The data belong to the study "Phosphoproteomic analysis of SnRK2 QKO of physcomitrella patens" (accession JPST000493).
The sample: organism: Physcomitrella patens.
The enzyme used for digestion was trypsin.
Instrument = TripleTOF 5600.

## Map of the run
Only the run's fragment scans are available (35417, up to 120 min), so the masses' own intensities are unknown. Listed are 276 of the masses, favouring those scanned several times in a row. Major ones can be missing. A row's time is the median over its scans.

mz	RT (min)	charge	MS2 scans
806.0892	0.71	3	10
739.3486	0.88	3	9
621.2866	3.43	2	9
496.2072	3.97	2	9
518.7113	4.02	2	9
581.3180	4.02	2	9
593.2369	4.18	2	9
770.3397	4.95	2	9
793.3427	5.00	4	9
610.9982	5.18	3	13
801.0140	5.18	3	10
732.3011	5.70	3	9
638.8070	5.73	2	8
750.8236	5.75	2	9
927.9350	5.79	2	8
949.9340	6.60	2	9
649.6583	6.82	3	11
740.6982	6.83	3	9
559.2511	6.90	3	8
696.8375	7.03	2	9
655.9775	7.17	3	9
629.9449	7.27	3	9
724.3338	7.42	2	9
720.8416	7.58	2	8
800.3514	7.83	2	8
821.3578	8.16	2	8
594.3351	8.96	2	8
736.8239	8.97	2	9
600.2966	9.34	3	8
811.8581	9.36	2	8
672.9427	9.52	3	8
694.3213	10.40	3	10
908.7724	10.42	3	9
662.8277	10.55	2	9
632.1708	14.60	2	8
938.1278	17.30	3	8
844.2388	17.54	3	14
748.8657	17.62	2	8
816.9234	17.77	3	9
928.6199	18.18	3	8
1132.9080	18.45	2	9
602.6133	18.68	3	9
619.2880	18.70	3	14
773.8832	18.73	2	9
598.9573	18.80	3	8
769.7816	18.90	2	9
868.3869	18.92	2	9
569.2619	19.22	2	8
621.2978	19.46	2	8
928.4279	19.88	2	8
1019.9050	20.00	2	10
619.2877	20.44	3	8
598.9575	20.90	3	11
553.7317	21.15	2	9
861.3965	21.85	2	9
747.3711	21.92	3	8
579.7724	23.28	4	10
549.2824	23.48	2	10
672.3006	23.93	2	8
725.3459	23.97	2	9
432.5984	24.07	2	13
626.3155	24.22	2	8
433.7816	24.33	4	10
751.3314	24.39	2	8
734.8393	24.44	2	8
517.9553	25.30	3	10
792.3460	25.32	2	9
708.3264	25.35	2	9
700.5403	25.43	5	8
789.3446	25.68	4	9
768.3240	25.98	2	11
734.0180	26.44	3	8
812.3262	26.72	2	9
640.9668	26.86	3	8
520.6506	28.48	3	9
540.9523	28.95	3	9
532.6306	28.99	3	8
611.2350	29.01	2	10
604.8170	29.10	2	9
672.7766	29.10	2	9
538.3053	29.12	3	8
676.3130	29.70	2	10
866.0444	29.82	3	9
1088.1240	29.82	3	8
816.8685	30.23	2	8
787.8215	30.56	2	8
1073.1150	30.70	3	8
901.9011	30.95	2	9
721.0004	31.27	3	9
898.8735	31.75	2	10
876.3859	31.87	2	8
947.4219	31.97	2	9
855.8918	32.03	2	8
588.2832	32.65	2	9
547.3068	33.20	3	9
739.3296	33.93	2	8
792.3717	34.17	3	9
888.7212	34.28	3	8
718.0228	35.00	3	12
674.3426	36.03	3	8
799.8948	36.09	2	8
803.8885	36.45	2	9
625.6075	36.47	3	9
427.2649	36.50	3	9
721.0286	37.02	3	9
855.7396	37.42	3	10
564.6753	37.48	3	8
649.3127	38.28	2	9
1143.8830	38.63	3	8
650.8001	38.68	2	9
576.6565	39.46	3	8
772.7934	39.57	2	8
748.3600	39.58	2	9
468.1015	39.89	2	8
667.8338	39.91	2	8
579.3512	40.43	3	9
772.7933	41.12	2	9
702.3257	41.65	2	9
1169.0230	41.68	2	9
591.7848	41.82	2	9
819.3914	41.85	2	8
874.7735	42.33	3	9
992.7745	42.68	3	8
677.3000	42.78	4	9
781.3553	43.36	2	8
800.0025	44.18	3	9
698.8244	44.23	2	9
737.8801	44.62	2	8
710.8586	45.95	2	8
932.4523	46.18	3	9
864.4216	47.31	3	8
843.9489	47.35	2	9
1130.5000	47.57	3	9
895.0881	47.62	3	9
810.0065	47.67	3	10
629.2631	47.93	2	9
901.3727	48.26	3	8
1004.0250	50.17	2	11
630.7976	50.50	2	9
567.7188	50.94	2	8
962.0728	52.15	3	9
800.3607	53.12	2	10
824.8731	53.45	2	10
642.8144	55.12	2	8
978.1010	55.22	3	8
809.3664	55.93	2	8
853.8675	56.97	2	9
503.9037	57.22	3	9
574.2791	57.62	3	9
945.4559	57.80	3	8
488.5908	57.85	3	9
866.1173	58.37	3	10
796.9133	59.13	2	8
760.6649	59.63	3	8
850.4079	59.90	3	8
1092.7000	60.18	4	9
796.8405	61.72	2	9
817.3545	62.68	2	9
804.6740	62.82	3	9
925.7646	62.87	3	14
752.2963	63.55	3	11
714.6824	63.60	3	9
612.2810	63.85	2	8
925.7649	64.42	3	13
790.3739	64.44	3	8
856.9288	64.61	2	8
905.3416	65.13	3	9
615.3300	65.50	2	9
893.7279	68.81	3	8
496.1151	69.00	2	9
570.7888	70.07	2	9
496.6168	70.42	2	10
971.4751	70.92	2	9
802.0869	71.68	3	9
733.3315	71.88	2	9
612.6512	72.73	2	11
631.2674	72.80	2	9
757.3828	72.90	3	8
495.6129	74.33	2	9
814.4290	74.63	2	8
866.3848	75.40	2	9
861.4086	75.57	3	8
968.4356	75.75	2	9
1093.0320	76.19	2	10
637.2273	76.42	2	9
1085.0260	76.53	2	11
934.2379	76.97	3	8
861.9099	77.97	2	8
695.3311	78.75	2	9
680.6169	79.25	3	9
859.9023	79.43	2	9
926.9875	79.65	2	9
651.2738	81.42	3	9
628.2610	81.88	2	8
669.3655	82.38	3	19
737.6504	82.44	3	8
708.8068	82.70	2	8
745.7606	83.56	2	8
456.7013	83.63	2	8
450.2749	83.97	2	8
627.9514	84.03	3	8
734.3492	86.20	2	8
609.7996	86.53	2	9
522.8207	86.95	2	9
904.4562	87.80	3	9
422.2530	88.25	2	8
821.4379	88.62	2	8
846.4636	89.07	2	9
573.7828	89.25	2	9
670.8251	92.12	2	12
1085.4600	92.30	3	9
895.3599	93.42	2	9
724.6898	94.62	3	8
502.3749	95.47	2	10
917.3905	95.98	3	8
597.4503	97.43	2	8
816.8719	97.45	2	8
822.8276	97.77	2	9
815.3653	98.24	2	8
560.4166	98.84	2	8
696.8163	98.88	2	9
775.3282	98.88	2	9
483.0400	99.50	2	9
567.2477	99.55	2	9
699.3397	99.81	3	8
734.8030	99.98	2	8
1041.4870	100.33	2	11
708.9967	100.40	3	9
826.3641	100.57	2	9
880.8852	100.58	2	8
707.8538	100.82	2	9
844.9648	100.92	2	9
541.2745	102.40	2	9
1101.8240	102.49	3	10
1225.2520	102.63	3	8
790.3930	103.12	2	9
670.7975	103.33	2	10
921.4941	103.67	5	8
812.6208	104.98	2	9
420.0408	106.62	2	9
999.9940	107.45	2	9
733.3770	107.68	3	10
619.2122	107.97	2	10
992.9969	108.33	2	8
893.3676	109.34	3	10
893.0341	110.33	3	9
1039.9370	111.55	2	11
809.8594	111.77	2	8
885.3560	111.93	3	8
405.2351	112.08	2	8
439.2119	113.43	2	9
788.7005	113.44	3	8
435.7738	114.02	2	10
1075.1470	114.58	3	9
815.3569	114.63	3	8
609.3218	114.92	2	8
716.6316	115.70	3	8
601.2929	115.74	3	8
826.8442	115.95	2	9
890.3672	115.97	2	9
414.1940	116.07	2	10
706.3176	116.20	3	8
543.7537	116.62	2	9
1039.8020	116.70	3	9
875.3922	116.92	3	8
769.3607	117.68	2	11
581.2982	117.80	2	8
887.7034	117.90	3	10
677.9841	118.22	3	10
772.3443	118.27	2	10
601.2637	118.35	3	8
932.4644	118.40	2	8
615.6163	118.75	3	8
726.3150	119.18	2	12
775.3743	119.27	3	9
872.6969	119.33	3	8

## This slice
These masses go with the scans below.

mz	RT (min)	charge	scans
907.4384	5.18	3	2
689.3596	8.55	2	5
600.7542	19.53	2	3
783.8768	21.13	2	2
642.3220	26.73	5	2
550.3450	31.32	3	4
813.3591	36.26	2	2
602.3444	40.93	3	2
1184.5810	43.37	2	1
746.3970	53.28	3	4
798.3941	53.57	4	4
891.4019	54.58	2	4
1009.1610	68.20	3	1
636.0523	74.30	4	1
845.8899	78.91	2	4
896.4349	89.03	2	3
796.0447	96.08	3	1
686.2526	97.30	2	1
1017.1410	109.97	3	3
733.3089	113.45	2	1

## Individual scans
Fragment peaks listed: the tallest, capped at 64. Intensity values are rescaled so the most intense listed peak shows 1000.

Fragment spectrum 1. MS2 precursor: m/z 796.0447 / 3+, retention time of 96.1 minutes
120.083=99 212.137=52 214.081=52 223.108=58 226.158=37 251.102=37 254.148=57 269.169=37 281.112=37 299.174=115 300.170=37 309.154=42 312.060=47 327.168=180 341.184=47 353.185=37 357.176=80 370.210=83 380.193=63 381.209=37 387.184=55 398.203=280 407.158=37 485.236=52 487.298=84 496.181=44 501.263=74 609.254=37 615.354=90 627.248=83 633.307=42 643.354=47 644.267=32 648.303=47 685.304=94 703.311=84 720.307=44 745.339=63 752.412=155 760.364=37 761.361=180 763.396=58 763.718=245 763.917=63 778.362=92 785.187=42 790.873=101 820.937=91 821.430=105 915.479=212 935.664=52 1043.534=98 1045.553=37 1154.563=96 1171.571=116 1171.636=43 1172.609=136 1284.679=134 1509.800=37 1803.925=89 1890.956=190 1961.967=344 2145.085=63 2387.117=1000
Annotated peaks: 214.081 -> b3-H3PO4, 312.060 -> b3, 327.168 -> b4-H3PO4, 357.176 -> internal DQL, 370.210 -> internal LQQ, 398.203 -> b5-H3PO4, 407.158 -> internal YDQ, 485.236 -> b6-H3PO4, 487.298 -> y4, 496.181 -> b5, 615.354 -> y5, 648.303 -> b7-H3PO4, 752.412 -> y6, 763.396 -> parent-H3PO4(3+), 820.937 -> y13(2+), 915.479 -> y7, 1043.534 -> y8, 1154.563 -> y9-NH3, 1284.679 -> y10, 1803.925 -> y14, 1890.956 -> y15, 1961.967 -> y16, 2145.085 -> y18-NH3
Assignment: S[+79.9663]GSLASYDQLLQQYHQAQLR
Est. probability: 55%
Also possible: SGS[+79.9663]LASYDQLLQQYHQAQLR (40%)
The doubt is over which residue is modified.

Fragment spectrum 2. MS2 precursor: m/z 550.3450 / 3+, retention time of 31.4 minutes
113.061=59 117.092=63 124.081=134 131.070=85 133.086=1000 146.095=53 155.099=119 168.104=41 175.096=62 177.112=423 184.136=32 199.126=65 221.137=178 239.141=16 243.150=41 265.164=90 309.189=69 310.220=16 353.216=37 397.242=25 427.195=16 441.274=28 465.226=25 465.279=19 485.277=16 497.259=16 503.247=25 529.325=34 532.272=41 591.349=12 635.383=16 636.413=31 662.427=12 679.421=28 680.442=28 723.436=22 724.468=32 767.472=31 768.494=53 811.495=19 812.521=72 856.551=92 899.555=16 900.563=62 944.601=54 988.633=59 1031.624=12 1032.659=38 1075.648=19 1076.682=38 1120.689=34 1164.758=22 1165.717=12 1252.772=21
Annotated peaks: -
Assignment: unassigned

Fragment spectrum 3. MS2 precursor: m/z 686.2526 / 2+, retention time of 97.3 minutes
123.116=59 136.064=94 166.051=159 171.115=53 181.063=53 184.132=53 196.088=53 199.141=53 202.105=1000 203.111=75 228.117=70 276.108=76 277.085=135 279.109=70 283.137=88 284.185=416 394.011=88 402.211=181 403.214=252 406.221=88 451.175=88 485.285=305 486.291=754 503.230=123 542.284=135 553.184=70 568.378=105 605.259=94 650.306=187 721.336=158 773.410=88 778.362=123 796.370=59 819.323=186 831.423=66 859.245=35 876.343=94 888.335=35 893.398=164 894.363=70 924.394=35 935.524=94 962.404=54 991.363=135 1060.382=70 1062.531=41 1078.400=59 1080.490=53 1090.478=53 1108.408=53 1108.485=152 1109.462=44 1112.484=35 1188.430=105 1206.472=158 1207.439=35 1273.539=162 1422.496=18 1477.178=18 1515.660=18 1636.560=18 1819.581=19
Annotated peaks: 166.051 -> y1, 277.085 -> y2-NH3, 406.221 -> a3, 503.230 -> b4-H3PO4, 553.184 -> y5, 650.306 -> b5-H3PO4, 721.336 -> b6-H3PO4, 778.362 -> b7-H3PO4, 819.323 -> b6, 876.343 -> b7, 893.398 -> b8-H3PO4, 991.363 -> b8, 1060.382 -> b9-H2O, 1078.400 -> b9, 1108.485 -> b10-H3PO4, 1188.430 -> b10-H2O, 1206.472 -> b10
Assignment: RNYS[+79.9663]FAGDSQM[+15.9949]
Est. probability: 99%

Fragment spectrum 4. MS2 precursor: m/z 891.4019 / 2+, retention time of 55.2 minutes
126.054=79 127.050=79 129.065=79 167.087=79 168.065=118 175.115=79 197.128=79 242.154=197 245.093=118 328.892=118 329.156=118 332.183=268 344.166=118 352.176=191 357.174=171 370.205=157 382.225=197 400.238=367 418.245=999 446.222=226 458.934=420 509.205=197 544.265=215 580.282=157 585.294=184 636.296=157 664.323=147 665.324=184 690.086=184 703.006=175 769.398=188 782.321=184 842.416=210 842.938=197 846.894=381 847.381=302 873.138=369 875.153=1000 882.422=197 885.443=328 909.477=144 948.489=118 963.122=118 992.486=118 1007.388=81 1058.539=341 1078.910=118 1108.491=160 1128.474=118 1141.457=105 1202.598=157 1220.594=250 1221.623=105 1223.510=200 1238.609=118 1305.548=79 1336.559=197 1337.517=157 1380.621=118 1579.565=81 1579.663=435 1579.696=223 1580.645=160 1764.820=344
Annotated peaks: 242.154 -> b2, 332.183 -> y3, 370.205 -> b3, 446.222 -> y4, 665.324 -> b7-NH3, 769.398 -> b8, 842.416 -> parent-H3PO4(2+), 1223.510 -> b12, 1238.609 -> b13-H3PO4, 1336.559 -> b13, 1579.663 -> b15
Assignment: QLQGPGTSS[+79.9663]ATDLNELA
Est. probability: 50%
Also possible: QLQGPGTS[+79.9663]SATDLNELA (20%); QLQGPGTSSAT[+79.9663]DLNELA (15%)
The doubt is over which residue is modified.

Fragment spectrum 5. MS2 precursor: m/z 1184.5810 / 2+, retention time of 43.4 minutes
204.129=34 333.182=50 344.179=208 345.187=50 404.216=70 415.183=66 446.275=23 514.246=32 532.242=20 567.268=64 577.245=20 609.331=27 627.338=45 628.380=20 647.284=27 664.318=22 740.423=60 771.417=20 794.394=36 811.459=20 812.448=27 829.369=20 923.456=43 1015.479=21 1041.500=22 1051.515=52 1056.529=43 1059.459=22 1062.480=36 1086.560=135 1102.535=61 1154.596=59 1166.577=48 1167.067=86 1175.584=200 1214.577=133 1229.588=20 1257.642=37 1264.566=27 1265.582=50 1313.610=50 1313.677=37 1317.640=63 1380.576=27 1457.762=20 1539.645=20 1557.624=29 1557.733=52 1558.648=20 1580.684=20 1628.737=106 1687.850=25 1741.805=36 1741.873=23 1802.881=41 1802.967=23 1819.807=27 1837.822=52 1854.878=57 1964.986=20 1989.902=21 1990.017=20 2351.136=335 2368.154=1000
Annotated peaks: 333.182 -> y3, 404.216 -> y4, 415.183 -> b4, 514.246 -> b5, 567.268 -> y5, 609.331 -> b6-H2O, 627.338 -> b6, 740.423 -> b7, 794.394 -> y7, 811.459 -> b8, 923.456 -> y8, 1051.515 -> y9, 1154.596 -> b11, 1175.584 -> parent-H2O(2+), 1214.577 -> y10, 1317.640 -> b12, 1557.733 -> y13, 1628.737 -> y14, 1741.805 -> y15, 1854.878 -> y16, 1964.986 -> b17, 2368.154 -> parent
Assignment: DEGLVLLADEVYQENIYAEGK
Est. probability: 99%

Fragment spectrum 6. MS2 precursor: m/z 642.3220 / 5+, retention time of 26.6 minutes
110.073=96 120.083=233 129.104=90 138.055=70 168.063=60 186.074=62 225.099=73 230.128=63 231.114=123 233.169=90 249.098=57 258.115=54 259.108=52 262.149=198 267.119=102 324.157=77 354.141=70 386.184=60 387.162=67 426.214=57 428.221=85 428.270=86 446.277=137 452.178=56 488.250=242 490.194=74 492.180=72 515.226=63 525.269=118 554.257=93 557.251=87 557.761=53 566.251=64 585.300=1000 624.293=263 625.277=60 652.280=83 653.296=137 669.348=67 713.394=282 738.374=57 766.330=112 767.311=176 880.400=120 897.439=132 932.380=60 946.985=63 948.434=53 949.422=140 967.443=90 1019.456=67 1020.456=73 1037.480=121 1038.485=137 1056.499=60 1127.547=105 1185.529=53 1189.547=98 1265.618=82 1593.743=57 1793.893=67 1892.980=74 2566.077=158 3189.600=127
Annotated peaks: 110.073 -> Imm-H, 120.083 -> Imm-F, 225.099 -> internal SH, 259.108 -> b2-NH3, 262.149 -> y2, 324.157 -> internal PPE, 354.141 -> internal SHE, 386.184 -> b3-H2O, 387.162 -> b3-NH3, 488.250 -> y4, 515.226 -> b4-H2O, 585.300 -> y5, 652.280 -> b5-H2O, 669.348 -> y18(3+), 713.394 -> y6, 766.330 -> b6-H2O, 767.311 -> b6-NH3, 880.400 -> b7-NH3, 897.439 -> b7, 946.985 -> y17(2+), 967.443 -> b8-NH3, 1037.480 -> b9-H2O, 1038.485 -> y9-H2O, 1056.499 -> y9, 1127.547 -> y10, 1185.529 -> b10-NH3, 1593.743 -> y14, 1793.893 -> y16, 1892.980 -> y17
Assignment: QFQEHNLSAFLVSLSHELANNDKPPESR
Est. probability: 90%

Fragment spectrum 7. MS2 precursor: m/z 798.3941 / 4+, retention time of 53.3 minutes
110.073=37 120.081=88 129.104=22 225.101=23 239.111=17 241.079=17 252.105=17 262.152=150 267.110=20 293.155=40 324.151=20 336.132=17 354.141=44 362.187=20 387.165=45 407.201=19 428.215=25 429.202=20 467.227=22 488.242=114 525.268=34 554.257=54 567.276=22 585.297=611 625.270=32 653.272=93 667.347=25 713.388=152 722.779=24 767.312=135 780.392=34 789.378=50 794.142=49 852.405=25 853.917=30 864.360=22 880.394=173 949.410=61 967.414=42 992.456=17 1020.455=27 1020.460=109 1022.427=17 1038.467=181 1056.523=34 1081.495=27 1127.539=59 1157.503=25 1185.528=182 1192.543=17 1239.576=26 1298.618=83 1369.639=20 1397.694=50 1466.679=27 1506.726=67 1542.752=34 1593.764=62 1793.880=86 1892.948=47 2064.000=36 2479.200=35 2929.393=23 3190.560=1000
Against scan 6, the neutral mass is about 17.03 Da lighter. Shared peaks include scan 6's y2, y4, y5, y6, y10, y14, y16 and y17. Moved by the same mass: scan 6's b7 to 880.394.
Annotated peaks: 110.073 -> Imm-H, 120.081 -> Imm-F, 262.152 -> y2, 267.110 -> internal EH, 293.155 -> y5(2+), 336.132 -> internal SHE-H2O, 354.141 -> internal SHE, 387.165 -> b3, 428.215 -> internal ELAN, 467.227 -> internal LSHE, 488.242 -> y4, 585.297 -> y5, 625.270 -> a5, 653.272 -> b5, 713.388 -> y6, 767.312 -> b6, 794.142 -> parent-NH3(4+), 853.917 -> y15(2+), 880.394 -> b7, 949.410 -> b8-H2O, 967.414 -> b8, 1020.455 -> b9-H2O, 1038.467 -> b9, 1056.523 -> y9, 1127.539 -> y10, 1185.528 -> b10, 1239.576 -> b22(2+), 1298.618 -> b11, 1397.694 -> b12, 1466.679 -> b13-H2O, 1506.726 -> y13, 1593.764 -> y14, 1793.880 -> y16, 1892.948 -> y17, 2064.000 -> b18, 2929.393 -> b26, 3190.560 -> parent
Assignment: [-17.0265]-QFQEHNLSAFLVSLSHELANNDKPPESR
Est. probability: 99%

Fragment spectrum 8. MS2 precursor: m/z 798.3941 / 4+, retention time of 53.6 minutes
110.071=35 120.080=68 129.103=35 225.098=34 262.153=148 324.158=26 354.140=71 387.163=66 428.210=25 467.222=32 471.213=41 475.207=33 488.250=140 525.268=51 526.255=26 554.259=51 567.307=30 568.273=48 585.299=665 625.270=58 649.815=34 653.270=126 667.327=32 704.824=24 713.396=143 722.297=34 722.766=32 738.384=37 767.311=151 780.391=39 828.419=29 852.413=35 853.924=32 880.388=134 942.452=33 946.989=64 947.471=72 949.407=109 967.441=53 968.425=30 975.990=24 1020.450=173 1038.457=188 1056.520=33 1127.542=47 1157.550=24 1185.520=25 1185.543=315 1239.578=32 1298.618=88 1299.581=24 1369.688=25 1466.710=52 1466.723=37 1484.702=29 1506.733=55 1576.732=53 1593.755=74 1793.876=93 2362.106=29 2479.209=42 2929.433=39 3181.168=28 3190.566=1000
The same precursor as scan 7 and at about the same time. The peaks in common include scan 7's y5, y6, y9, y10, y13, y14, y15(2+) and y16.
Annotated peaks: 110.071 -> Imm-H, 120.080 -> Imm-F, 225.098 -> internal SH, 262.153 -> y2, 324.158 -> internal PPE, 354.140 -> internal SHE, 387.163 -> b3, 467.222 -> internal LSHE, 471.213 -> y4-NH3, 475.207 -> b8-H2O(2+), 488.250 -> y4, 568.273 -> y5-NH3, 585.299 -> y5, 625.270 -> a5, 649.815 -> b11(2+), 653.270 -> b5, 713.396 -> y6, 767.311 -> b6, 828.419 -> y7, 853.924 -> y15(2+), 880.388 -> b7, 942.452 -> y8, 946.989 -> y17(2+), 949.407 -> b8-H2O, 967.441 -> b8, 975.990 -> b17(2+), 1020.450 -> b9-H2O, 1038.457 -> b9, 1056.520 -> y9, 1127.542 -> y10, 1185.543 -> b10, 1239.578 -> b22(2+), 1298.618 -> b11, 1369.688 -> y12, 1466.710 -> b13-H2O, 1466.723 -> y26(2+), 1484.702 -> b13, 1506.733 -> y13, 1576.732 -> y14-NH3, 1593.755 -> y14, 1793.876 -> y16, 2929.433 -> b26, 3190.566 -> parent
Assignment: [-17.0265]-QFQEHNLSAFLVSLSHELANNDKPPESR
Est. probability: 99%

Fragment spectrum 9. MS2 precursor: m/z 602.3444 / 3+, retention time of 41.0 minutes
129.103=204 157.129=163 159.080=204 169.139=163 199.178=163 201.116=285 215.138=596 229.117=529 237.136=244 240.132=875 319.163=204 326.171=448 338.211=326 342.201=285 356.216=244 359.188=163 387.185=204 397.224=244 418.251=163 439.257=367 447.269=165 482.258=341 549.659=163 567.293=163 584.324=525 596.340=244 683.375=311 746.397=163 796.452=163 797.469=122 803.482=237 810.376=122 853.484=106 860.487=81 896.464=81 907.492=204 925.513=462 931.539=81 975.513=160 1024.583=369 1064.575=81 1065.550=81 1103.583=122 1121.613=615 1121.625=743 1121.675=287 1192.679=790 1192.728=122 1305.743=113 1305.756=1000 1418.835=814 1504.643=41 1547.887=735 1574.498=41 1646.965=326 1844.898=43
Annotated peaks: 129.103 -> y1-H2O, 229.117 -> internal VE, 237.136 -> internal VH, 240.132 -> b3-H2O, 319.163 -> y3, 326.171 -> internal PVE, 342.201 -> y6(2+), 387.185 -> b4, 439.257 -> internal PVEL, 482.258 -> b5-H2O, 549.659 -> y15(3+), 567.293 -> y5-NH3, 584.324 -> y5, 596.340 -> parent-H2O(3+), 683.375 -> y6, 796.452 -> y7, 907.492 -> y8-H2O, 925.513 -> y8, 1024.583 -> y9, 1121.625 -> y10, 1192.679 -> y11, 1305.756 -> y12, 1418.835 -> y13, 1547.887 -> y14, 1646.965 -> y15
Assignment: GTVEIIAPVELVHKGDK
Est. probability: 99%

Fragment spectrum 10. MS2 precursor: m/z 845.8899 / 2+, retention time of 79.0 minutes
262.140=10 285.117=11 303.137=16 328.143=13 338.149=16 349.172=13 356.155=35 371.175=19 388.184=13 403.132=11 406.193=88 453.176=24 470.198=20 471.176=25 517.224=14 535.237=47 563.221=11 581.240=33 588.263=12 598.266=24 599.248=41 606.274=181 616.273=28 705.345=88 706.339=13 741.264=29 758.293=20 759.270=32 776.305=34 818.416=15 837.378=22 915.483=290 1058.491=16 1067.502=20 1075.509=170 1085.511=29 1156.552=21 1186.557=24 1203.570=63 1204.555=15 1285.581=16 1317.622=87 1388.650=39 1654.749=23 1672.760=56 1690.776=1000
Annotated peaks: 262.140 -> y2, 285.117 -> b4-H2O, 349.172 -> y3, 356.155 -> b5-H2O, 371.175 -> internal C[+57.0215]PI, 388.184 -> y4-H2O, 406.193 -> y4, 470.198 -> b6-H2O, 471.176 -> b6-NH3, 517.224 -> y5-H2O, 535.237 -> y5, 588.263 -> y6-H2O, 598.266 -> b7-H2O, 599.248 -> b7-NH3, 606.274 -> y6, 616.273 -> b7, 705.345 -> y7, 758.293 -> b8-H2O, 759.270 -> b8-NH3, 776.305 -> b8, 818.416 -> y8, 837.378 -> parent-NH3(2+), 915.483 -> y9, 1058.491 -> y10-NH3, 1067.502 -> b11-H2O, 1075.509 -> y10, 1085.511 -> b11, 1156.552 -> b12, 1186.557 -> y11-NH3, 1203.570 -> y11, 1285.581 -> b13, 1317.622 -> y12, 1388.650 -> y13, 1690.776 -> parent
Assignment: GSGTANQC[+57.0215]PIVAEGSDK
Est. probability: 99%

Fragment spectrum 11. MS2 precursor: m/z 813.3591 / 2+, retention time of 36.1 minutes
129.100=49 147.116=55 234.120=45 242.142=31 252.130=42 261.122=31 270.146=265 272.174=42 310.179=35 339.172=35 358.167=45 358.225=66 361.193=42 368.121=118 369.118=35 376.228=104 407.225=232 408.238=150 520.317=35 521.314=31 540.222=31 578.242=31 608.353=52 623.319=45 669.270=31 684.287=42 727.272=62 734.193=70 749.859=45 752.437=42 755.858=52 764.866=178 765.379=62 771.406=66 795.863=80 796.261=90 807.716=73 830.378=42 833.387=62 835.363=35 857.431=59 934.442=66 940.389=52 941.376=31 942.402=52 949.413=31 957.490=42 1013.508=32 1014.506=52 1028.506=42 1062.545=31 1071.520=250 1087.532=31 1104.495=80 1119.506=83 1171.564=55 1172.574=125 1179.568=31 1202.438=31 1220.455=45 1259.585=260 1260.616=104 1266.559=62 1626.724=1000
Annotated peaks: 270.146 -> b3-H3PO4, 310.179 -> y2, 368.121 -> b3, 407.225 -> y3, 520.317 -> y4, 1013.508 -> y9, 1171.564 -> y11
Assignment: S[+79.9663]SLSTGGDAYSLPYK
Est. probability: 55%
Also possible: SS[+79.9663]LSTGGDAYSLPYK (25%); SSLS[+79.9663]TGGDAYSLPYK (10%)
The doubt is over which residue is modified.

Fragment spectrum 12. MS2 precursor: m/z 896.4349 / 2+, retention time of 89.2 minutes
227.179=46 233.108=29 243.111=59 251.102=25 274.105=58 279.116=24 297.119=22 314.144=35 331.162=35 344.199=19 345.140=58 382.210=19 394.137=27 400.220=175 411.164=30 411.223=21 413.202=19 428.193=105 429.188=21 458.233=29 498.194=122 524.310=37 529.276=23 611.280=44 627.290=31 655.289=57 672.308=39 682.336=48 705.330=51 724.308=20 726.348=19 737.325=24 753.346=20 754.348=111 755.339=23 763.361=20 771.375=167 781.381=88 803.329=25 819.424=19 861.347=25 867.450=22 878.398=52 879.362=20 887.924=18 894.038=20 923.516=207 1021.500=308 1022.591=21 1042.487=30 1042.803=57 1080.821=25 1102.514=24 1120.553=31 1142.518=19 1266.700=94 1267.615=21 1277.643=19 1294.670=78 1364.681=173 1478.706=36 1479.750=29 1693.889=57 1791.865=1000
Annotated peaks: 297.119 -> b3-NH3, 314.144 -> b3, 400.220 -> y4-H3PO4, 411.164 -> b4-NH3, 411.223 -> internal PLEA, 428.193 -> b4, 498.194 -> y4, 611.280 -> y5, 655.289 -> b6-NH3, 672.308 -> b6, 754.348 -> b7-NH3, 771.375 -> b7, 887.924 -> parent-NH3(2+), 923.516 -> y9-H3PO4, 1021.500 -> y9, 1022.591 -> y10-H3PO4, 1120.553 -> y10, 1266.700 -> y12-H3PO4, 1267.615 -> y11, 1277.643 -> b12-NH3, 1294.670 -> b12, 1364.681 -> y12, 1478.706 -> y13, 1791.865 -> parent
Assignment: ANQNPFVPLEALPSS[+79.9663]K
Est. probability: 60%
Also possible: ANQNPFVPLEALPS[+79.9663]SK (30%)
The doubt is over which residue is modified.

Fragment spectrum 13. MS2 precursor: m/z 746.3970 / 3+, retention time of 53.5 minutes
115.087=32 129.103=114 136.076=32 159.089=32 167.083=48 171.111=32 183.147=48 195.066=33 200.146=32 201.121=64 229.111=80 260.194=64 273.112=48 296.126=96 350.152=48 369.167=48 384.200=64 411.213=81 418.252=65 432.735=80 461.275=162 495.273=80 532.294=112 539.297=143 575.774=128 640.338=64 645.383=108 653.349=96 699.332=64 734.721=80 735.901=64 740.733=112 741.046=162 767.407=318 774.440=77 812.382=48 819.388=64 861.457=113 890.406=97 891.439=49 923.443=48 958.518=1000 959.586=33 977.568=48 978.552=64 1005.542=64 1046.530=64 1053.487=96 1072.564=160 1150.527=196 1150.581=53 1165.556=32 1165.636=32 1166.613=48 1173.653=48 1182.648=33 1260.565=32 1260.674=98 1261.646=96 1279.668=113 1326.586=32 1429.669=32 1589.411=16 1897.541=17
Annotated peaks: 129.103 -> y1-H2O, 201.121 -> a2, 260.194 -> y2, 384.200 -> b7(2+), 432.735 -> b8(2+), 461.275 -> y4, 640.338 -> b12(2+), 645.383 -> y6, 653.349 -> b6, 735.901 -> y14(2+), 740.733 -> parent-NH3(3+), 767.407 -> b7, 774.440 -> y7, 861.457 -> y8, 958.518 -> y9, 1072.564 -> y10, 1165.636 -> b11, 1261.646 -> b12-H2O, 1279.668 -> b12
Assignment: DIKPQANPLSTNPSEIASNIK
Est. probability: 99%

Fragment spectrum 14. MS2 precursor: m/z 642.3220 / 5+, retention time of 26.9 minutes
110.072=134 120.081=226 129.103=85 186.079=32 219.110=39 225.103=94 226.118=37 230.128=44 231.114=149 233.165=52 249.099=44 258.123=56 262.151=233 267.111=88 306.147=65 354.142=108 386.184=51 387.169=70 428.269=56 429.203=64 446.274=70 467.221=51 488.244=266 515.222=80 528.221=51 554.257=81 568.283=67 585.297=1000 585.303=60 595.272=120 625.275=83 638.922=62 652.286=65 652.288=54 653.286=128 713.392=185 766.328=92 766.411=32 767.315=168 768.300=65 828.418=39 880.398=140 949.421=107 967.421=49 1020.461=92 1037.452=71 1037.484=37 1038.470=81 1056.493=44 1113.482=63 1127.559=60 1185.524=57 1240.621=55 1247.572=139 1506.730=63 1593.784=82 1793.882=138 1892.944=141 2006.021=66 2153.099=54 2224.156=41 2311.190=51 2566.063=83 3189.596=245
The same precursor as scan 6 and at about the same time. Shared peaks include that scan's y2, y4, y5, y6, y9, y10, y16 and y17.
Annotated peaks: 110.072 -> Imm-H, 120.081 -> Imm-F, 249.099 -> internal EH-H2O, 258.123 -> b2-H2O, 262.151 -> y2, 267.111 -> internal EH, 306.147 -> internal SAF, 354.142 -> internal SHE, 386.184 -> b3-H2O, 387.169 -> b3-NH3, 467.221 -> internal LSHE, 488.244 -> y4, 515.222 -> b4-H2O, 568.283 -> y5-NH3, 585.297 -> y5, 638.922 -> parent-NH3(5+), 652.286 -> b5-H2O, 713.392 -> y6, 766.328 -> b6-H2O, 767.315 -> b6-NH3, 828.418 -> y7, 880.398 -> b7-NH3, 967.421 -> b8-NH3, 1037.484 -> b9-H2O, 1038.470 -> b9-NH3, 1056.493 -> y9, 1127.559 -> y10, 1185.524 -> b10-NH3, 1240.621 -> y11, 1506.730 -> y13, 1593.784 -> y14, 1793.882 -> y16, 1892.944 -> y17, 2006.021 -> y18, 2153.099 -> y19, 2224.156 -> y20, 2311.190 -> y21
Assignment: QFQEHNLSAFLVSLSHELANNDKPPESR
Est. probability: 99%

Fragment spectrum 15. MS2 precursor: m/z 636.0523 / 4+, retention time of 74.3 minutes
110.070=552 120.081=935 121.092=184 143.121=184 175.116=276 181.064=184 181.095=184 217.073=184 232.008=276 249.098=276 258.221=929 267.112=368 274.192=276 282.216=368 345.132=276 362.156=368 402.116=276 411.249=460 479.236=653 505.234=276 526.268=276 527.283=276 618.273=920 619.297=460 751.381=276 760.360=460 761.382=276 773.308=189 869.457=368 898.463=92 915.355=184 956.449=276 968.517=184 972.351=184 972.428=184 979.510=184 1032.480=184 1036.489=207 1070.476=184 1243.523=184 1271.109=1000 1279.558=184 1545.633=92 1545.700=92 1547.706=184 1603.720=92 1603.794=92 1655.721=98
Annotated peaks: 110.070 -> Imm-H, 120.081 -> Imm-F, 175.116 -> y1, 249.098 -> b2-NH3, 274.192 -> y2, 362.156 -> b3-H2O, 411.249 -> y3, 479.236 -> b4, 526.268 -> y4, 619.297 -> b6-H2O, 760.360 -> y6, 979.510 -> b9-NH3, 1036.489 -> y8, 1279.558 -> y10, 1545.700 -> y12
Assignment: HQNVASLFVHEQDFESFDHVR
Est. probability: 90%

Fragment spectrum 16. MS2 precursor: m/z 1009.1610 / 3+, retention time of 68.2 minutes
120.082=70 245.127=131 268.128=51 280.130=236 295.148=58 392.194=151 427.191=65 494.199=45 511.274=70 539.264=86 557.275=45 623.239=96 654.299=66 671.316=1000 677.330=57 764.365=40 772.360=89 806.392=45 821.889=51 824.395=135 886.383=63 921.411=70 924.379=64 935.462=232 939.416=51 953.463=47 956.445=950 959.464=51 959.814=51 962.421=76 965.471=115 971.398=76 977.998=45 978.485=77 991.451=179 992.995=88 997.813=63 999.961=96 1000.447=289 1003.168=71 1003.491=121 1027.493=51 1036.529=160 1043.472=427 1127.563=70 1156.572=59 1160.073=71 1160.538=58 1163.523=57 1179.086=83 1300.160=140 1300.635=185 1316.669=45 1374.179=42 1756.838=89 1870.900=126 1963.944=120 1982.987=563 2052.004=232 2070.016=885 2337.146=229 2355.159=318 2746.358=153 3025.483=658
Annotated peaks: 120.082 -> Imm-F, 245.127 -> internal PF, 280.130 -> y2, 392.194 -> internal PFF, 427.191 -> y3, 494.199 -> b5, 539.264 -> internal PFFF, 623.239 -> b6, 654.299 -> y5-NH3, 671.316 -> y5, 677.330 -> internal PSTPFF, 772.360 -> y6, 821.889 -> b15(2+), 921.411 -> b9, 935.462 -> b17(2+), 939.416 -> y8-NH3, 956.445 -> y8, 1003.168 -> parent-H2O(3+), 1003.491 -> parent-NH3(3+), 1043.472 -> y9, 1127.563 -> b21(2+), 1156.572 -> y10, 1163.523 -> b11, 1300.160 -> b24(2+), 1756.838 -> b16, 1982.987 -> b18, 2052.004 -> b19-H2O, 2070.016 -> b19, 2337.146 -> b22-H2O, 2355.159 -> b22, 2746.358 -> b25, 3025.483 -> parent
Assignment: DPSGHEINALEQHITNLLSPSTPFFFN
Est. probability: 99%

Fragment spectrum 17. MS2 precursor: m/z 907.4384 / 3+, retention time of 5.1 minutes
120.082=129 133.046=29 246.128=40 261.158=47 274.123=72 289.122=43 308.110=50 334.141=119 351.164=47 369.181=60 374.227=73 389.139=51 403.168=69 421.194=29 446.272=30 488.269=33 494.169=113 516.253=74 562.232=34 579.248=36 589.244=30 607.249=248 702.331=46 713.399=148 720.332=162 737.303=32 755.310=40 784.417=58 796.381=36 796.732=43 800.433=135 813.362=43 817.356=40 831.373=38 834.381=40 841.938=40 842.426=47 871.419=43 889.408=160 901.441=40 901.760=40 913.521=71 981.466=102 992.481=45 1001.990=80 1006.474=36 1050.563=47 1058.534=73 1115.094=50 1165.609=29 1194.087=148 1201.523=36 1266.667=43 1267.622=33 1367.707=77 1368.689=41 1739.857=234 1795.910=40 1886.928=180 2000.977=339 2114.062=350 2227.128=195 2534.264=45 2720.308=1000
Annotated peaks: 120.082 -> Imm-F, 246.128 -> internal C[+57.0215]L-CO, 261.158 -> y2, 274.123 -> internal C[+57.0215]L, 308.110 -> internal FC[+57.0215], 334.141 -> b3, 421.194 -> internal FC[+57.0215]L, 494.169 -> b4, 589.244 -> b5-H2O, 607.249 -> b5, 702.331 -> b6-H2O, 713.399 -> y7, 720.332 -> b6, 784.417 -> y15(2+), 800.433 -> y8, 817.356 -> b7-NH3, 834.381 -> b7, 901.441 -> parent-H2O(3+), 901.760 -> parent-NH3(3+), 913.521 -> y9, 981.466 -> b8, 992.481 -> y19-NH3(2+), 1050.563 -> y10, 1165.609 -> y11, 1194.087 -> y22(2+), 1266.667 -> y12, 1267.622 -> y23(2+), 1367.707 -> y13, 1739.857 -> y17, 1886.928 -> y18, 2000.977 -> y19, 2114.062 -> y20, 2227.128 -> y21, 2534.264 -> y23, 2720.308 -> parent
Assignment: DAFC[+57.0215]LLNFGDSITTDHISPAGNINK
Est. probability: 99%

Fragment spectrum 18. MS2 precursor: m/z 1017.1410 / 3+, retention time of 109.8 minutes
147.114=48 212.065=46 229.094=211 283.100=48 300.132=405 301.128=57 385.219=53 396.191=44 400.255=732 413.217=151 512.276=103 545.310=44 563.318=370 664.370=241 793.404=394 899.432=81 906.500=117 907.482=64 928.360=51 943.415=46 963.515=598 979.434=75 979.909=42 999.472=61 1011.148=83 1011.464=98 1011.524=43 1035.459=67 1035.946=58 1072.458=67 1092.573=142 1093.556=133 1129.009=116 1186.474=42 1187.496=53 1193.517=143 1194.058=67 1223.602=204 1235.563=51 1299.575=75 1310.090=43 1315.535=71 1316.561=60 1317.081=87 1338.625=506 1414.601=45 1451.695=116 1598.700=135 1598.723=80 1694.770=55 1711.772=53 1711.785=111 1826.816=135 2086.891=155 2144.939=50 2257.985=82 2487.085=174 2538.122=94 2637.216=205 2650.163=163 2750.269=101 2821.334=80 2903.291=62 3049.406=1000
Annotated peaks: 147.114 -> y1, 212.065 -> b2-NH3, 229.094 -> b2, 283.100 -> b3-NH3, 300.132 -> b3, 385.219 -> a4, 396.191 -> b4-NH3, 400.255 -> y4, 413.217 -> b4, 512.276 -> b5, 563.318 -> y5, 664.370 -> y6, 793.404 -> y7, 899.432 -> b8, 906.500 -> y8, 963.515 -> y9, 979.434 -> b17(2+), 1011.148 -> parent-H2O(3+), 1011.464 -> parent-NH3(3+), 1072.458 -> b19(2+), 1092.573 -> y10, 1129.009 -> b20(2+), 1193.517 -> b21(2+), 1223.602 -> y11, 1310.090 -> y23-H2O(2+), 1316.561 -> b23-H2O(2+), 1317.081 -> b23-NH3(2+), 1338.625 -> y12, 1451.695 -> y13, 1598.700 -> b14, 1694.770 -> y15, 1711.785 -> b15, 1826.816 -> b16, 2086.891 -> b18, 2487.085 -> b22, 2538.122 -> y22, 2637.216 -> y23, 2650.163 -> b23, 2750.269 -> y24, 2821.334 -> y25, 2903.291 -> b26, 3049.406 -> parent
Assignment: NNAIVC[+57.0215]NIGHFDNEIDMEGLETYPGVK
Est. probability: 99%

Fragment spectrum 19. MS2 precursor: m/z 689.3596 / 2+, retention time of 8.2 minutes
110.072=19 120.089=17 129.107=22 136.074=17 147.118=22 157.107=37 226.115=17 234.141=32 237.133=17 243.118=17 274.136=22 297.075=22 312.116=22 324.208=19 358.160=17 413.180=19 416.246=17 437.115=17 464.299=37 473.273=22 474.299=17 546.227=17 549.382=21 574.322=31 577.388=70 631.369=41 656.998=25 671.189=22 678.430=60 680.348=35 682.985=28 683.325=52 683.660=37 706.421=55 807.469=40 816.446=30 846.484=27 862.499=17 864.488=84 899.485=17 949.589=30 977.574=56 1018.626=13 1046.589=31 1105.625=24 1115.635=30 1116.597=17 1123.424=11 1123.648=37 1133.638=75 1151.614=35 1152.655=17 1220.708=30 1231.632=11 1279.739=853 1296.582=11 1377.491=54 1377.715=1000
Annotated peaks: 234.141 -> y2, 237.133 -> b2-NH3, 416.246 -> y4-H3PO4, 464.299 -> b4, 473.273 -> y5-H3PO4, 549.382 -> a5, 574.322 -> y6-H3PO4, 577.388 -> b5, 678.430 -> a6, 680.348 -> parent-H2O(2+), 706.421 -> b6, 807.469 -> b7, 816.446 -> y8-H3PO4, 846.484 -> b8-H2O, 864.488 -> b8, 977.574 -> b9, 1046.589 -> b10-H3PO4, 1123.648 -> y11-H3PO4, 1133.638 -> b11-H3PO4, 1231.632 -> b11, 1377.715 -> parent
Assignment: RPPILETGLS[+79.9663]SK
Est. probability: 80%
Also possible: RPPILETGLSS[+79.9663]K (20%)
The doubt is over which residue is modified.

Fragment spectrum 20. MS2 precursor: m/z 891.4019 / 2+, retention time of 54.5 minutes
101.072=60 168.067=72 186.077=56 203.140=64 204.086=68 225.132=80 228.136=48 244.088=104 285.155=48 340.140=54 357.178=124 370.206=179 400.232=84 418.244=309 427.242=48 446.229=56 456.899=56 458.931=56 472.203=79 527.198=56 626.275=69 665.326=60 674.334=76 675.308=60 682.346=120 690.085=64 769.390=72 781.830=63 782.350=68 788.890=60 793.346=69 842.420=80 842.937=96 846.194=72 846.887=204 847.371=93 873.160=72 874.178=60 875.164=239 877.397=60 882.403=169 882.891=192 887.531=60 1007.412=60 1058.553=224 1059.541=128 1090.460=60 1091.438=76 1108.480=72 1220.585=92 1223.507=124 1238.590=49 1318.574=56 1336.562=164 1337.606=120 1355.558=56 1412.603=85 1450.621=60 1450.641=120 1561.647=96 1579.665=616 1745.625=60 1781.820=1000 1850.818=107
Annotated peaks: 101.072 -> a1, 203.140 -> y2, 357.178 -> internal LNE, 370.206 -> b3, 446.229 -> y4, 472.203 -> internal DLNE, 665.326 -> b7-NH3, 674.334 -> y6, 682.346 -> b7, 769.390 -> b8, 842.420 -> parent-H3PO4(2+), 882.403 -> parent-H2O(2+), 882.891 -> parent-NH3(2+), 1007.412 -> b10, 1090.460 -> b11-H2O, 1091.438 -> b11-NH3, 1108.480 -> b11, 1223.507 -> b12, 1238.590 -> b13-H3PO4, 1318.574 -> b13-H2O, 1336.562 -> b13, 1355.558 -> y13, 1412.603 -> y14, 1450.621 -> b14, 1561.647 -> b15-H2O, 1579.665 -> b15
Assignment: QLQGPGTSS[+79.9663]ATDLNELA
Est. probability: 80%
Also possible: QLQGPGTS[+79.9663]SATDLNELA (20%)
The doubt is over which residue is modified.

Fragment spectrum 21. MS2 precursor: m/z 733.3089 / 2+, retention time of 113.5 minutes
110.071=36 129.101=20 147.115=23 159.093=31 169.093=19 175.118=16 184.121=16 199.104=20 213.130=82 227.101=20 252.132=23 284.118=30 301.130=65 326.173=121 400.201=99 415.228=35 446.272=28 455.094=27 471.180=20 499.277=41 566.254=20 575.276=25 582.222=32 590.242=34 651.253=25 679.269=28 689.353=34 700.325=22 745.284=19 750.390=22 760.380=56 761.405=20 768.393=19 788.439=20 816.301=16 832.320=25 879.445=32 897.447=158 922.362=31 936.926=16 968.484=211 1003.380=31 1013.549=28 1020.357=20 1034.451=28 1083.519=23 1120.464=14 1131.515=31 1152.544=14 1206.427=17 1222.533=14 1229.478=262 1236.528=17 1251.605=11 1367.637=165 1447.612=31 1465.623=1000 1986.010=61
Annotated peaks: 110.071 -> Imm-H, 129.101 -> y1-H2O, 147.115 -> y1, 159.093 -> Imm-W, 446.272 -> y3, 471.180 -> b5-H3PO4, 651.253 -> b11-H2O(2+), 679.269 -> b7-H3PO4, 689.353 -> y5, 760.380 -> y6, 879.445 -> y7-H2O, 897.447 -> y7, 922.362 -> b9-H3PO4, 968.484 -> y8, 1020.357 -> b9, 1083.519 -> y9, 1152.544 -> y10-H2O, 1206.427 -> b10
Assignment: T[+79.9663]NSDAHANEWLK
Est. probability: 70%
Also possible: TNS[+79.9663]DAHANEWLK (25%)
The doubt is over which residue is modified.

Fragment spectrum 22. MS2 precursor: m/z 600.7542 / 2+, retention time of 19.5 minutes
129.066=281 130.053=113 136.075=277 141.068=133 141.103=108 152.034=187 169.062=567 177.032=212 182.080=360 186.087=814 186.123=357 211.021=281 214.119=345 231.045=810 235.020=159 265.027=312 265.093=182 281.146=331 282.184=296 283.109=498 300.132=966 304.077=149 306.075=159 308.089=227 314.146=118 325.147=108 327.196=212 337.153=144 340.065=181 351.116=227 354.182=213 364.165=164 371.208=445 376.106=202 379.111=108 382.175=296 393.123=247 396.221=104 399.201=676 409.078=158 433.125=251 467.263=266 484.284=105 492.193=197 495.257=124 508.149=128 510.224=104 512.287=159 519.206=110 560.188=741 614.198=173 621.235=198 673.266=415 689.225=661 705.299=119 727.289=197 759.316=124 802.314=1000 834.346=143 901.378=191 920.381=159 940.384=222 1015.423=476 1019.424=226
Annotated peaks: -
Assignment: not identified

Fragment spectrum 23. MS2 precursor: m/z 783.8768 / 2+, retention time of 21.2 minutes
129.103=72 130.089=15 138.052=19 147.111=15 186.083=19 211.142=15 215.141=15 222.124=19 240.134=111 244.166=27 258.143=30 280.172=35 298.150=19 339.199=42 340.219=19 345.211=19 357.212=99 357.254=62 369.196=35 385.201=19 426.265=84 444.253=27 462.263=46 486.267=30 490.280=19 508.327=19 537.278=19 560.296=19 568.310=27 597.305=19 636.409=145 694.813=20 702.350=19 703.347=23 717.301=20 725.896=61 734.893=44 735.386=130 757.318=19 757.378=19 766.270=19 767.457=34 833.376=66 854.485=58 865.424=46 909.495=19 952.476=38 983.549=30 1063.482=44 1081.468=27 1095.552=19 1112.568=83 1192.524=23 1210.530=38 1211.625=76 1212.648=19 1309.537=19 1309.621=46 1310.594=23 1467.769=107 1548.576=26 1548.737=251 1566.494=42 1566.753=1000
Annotated peaks: 129.103 -> y1-H2O, 130.089 -> y1-NH3, 147.111 -> y1, 240.134 -> b2-H2O, 258.143 -> b2, 339.199 -> b3-H2O, 340.219 -> y3-NH3, 357.212 -> b3, 357.254 -> y3, 426.265 -> y4-H3PO4, 486.267 -> b4, 636.409 -> y6-H3PO4, 734.893 -> parent-H3PO4(2+), 767.457 -> y7-H3PO4, 833.376 -> b7, 854.485 -> y8-H3PO4, 865.424 -> y7, 952.476 -> y8, 983.549 -> y9-H3PO4, 1063.482 -> y9-H2O, 1112.568 -> y10-H3PO4, 1192.524 -> y10-H2O, 1210.530 -> b10, 1211.625 -> y11-H3PO4, 1309.621 -> y11, 1566.753 -> parent
Assignment: EKVEESMPLS[+79.9663]PLK
Est. probability: 99%

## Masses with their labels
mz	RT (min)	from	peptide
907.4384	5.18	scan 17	DAFC[+57.0215]LLNFGDSITTDHISPAGNINK
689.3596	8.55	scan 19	RPPILETGLS[+79.9663]SK (site uncertain)
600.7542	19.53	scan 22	unassigned
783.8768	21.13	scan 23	EKVEESMPLS[+79.9663]PLK
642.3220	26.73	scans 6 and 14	QFQEHNLSAFLVSLSHELANNDKPPESR
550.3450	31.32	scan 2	unassigned
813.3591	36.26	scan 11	S[+79.9663]SLSTGGDAYSLPYK (site uncertain)
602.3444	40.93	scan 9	GTVEIIAPVELVHKGDK
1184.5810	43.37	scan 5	DEGLVLLADEVYQENIYAEGK
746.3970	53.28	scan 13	DIKPQANPLSTNPSEIASNIK
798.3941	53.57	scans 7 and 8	[-17.0265]-QFQEHNLSAFLVSLSHELANNDKPPESR
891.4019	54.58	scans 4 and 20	QLQGPGTSS[+79.9663]ATDLNELA (site uncertain)
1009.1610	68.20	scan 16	DPSGHEINALEQHITNLLSPSTPFFFN
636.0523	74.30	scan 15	HQNVASLFVHEQDFESFDHVR
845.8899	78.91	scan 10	GSGTANQC[+57.0215]PIVAEGSDK
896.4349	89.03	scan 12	ANQNPFVPLEALPSS[+79.9663]K (site uncertain)
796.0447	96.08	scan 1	S[+79.9663]GSLASYDQLLQQYHQAQLR (site uncertain)
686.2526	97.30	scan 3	RNYS[+79.9663]FAGDSQM[+15.9949]
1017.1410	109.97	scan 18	NNAIVC[+57.0215]NIGHFDNEIDMEGLETYPGVK
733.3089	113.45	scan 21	T[+79.9663]NSDAHANEWLK (site uncertain)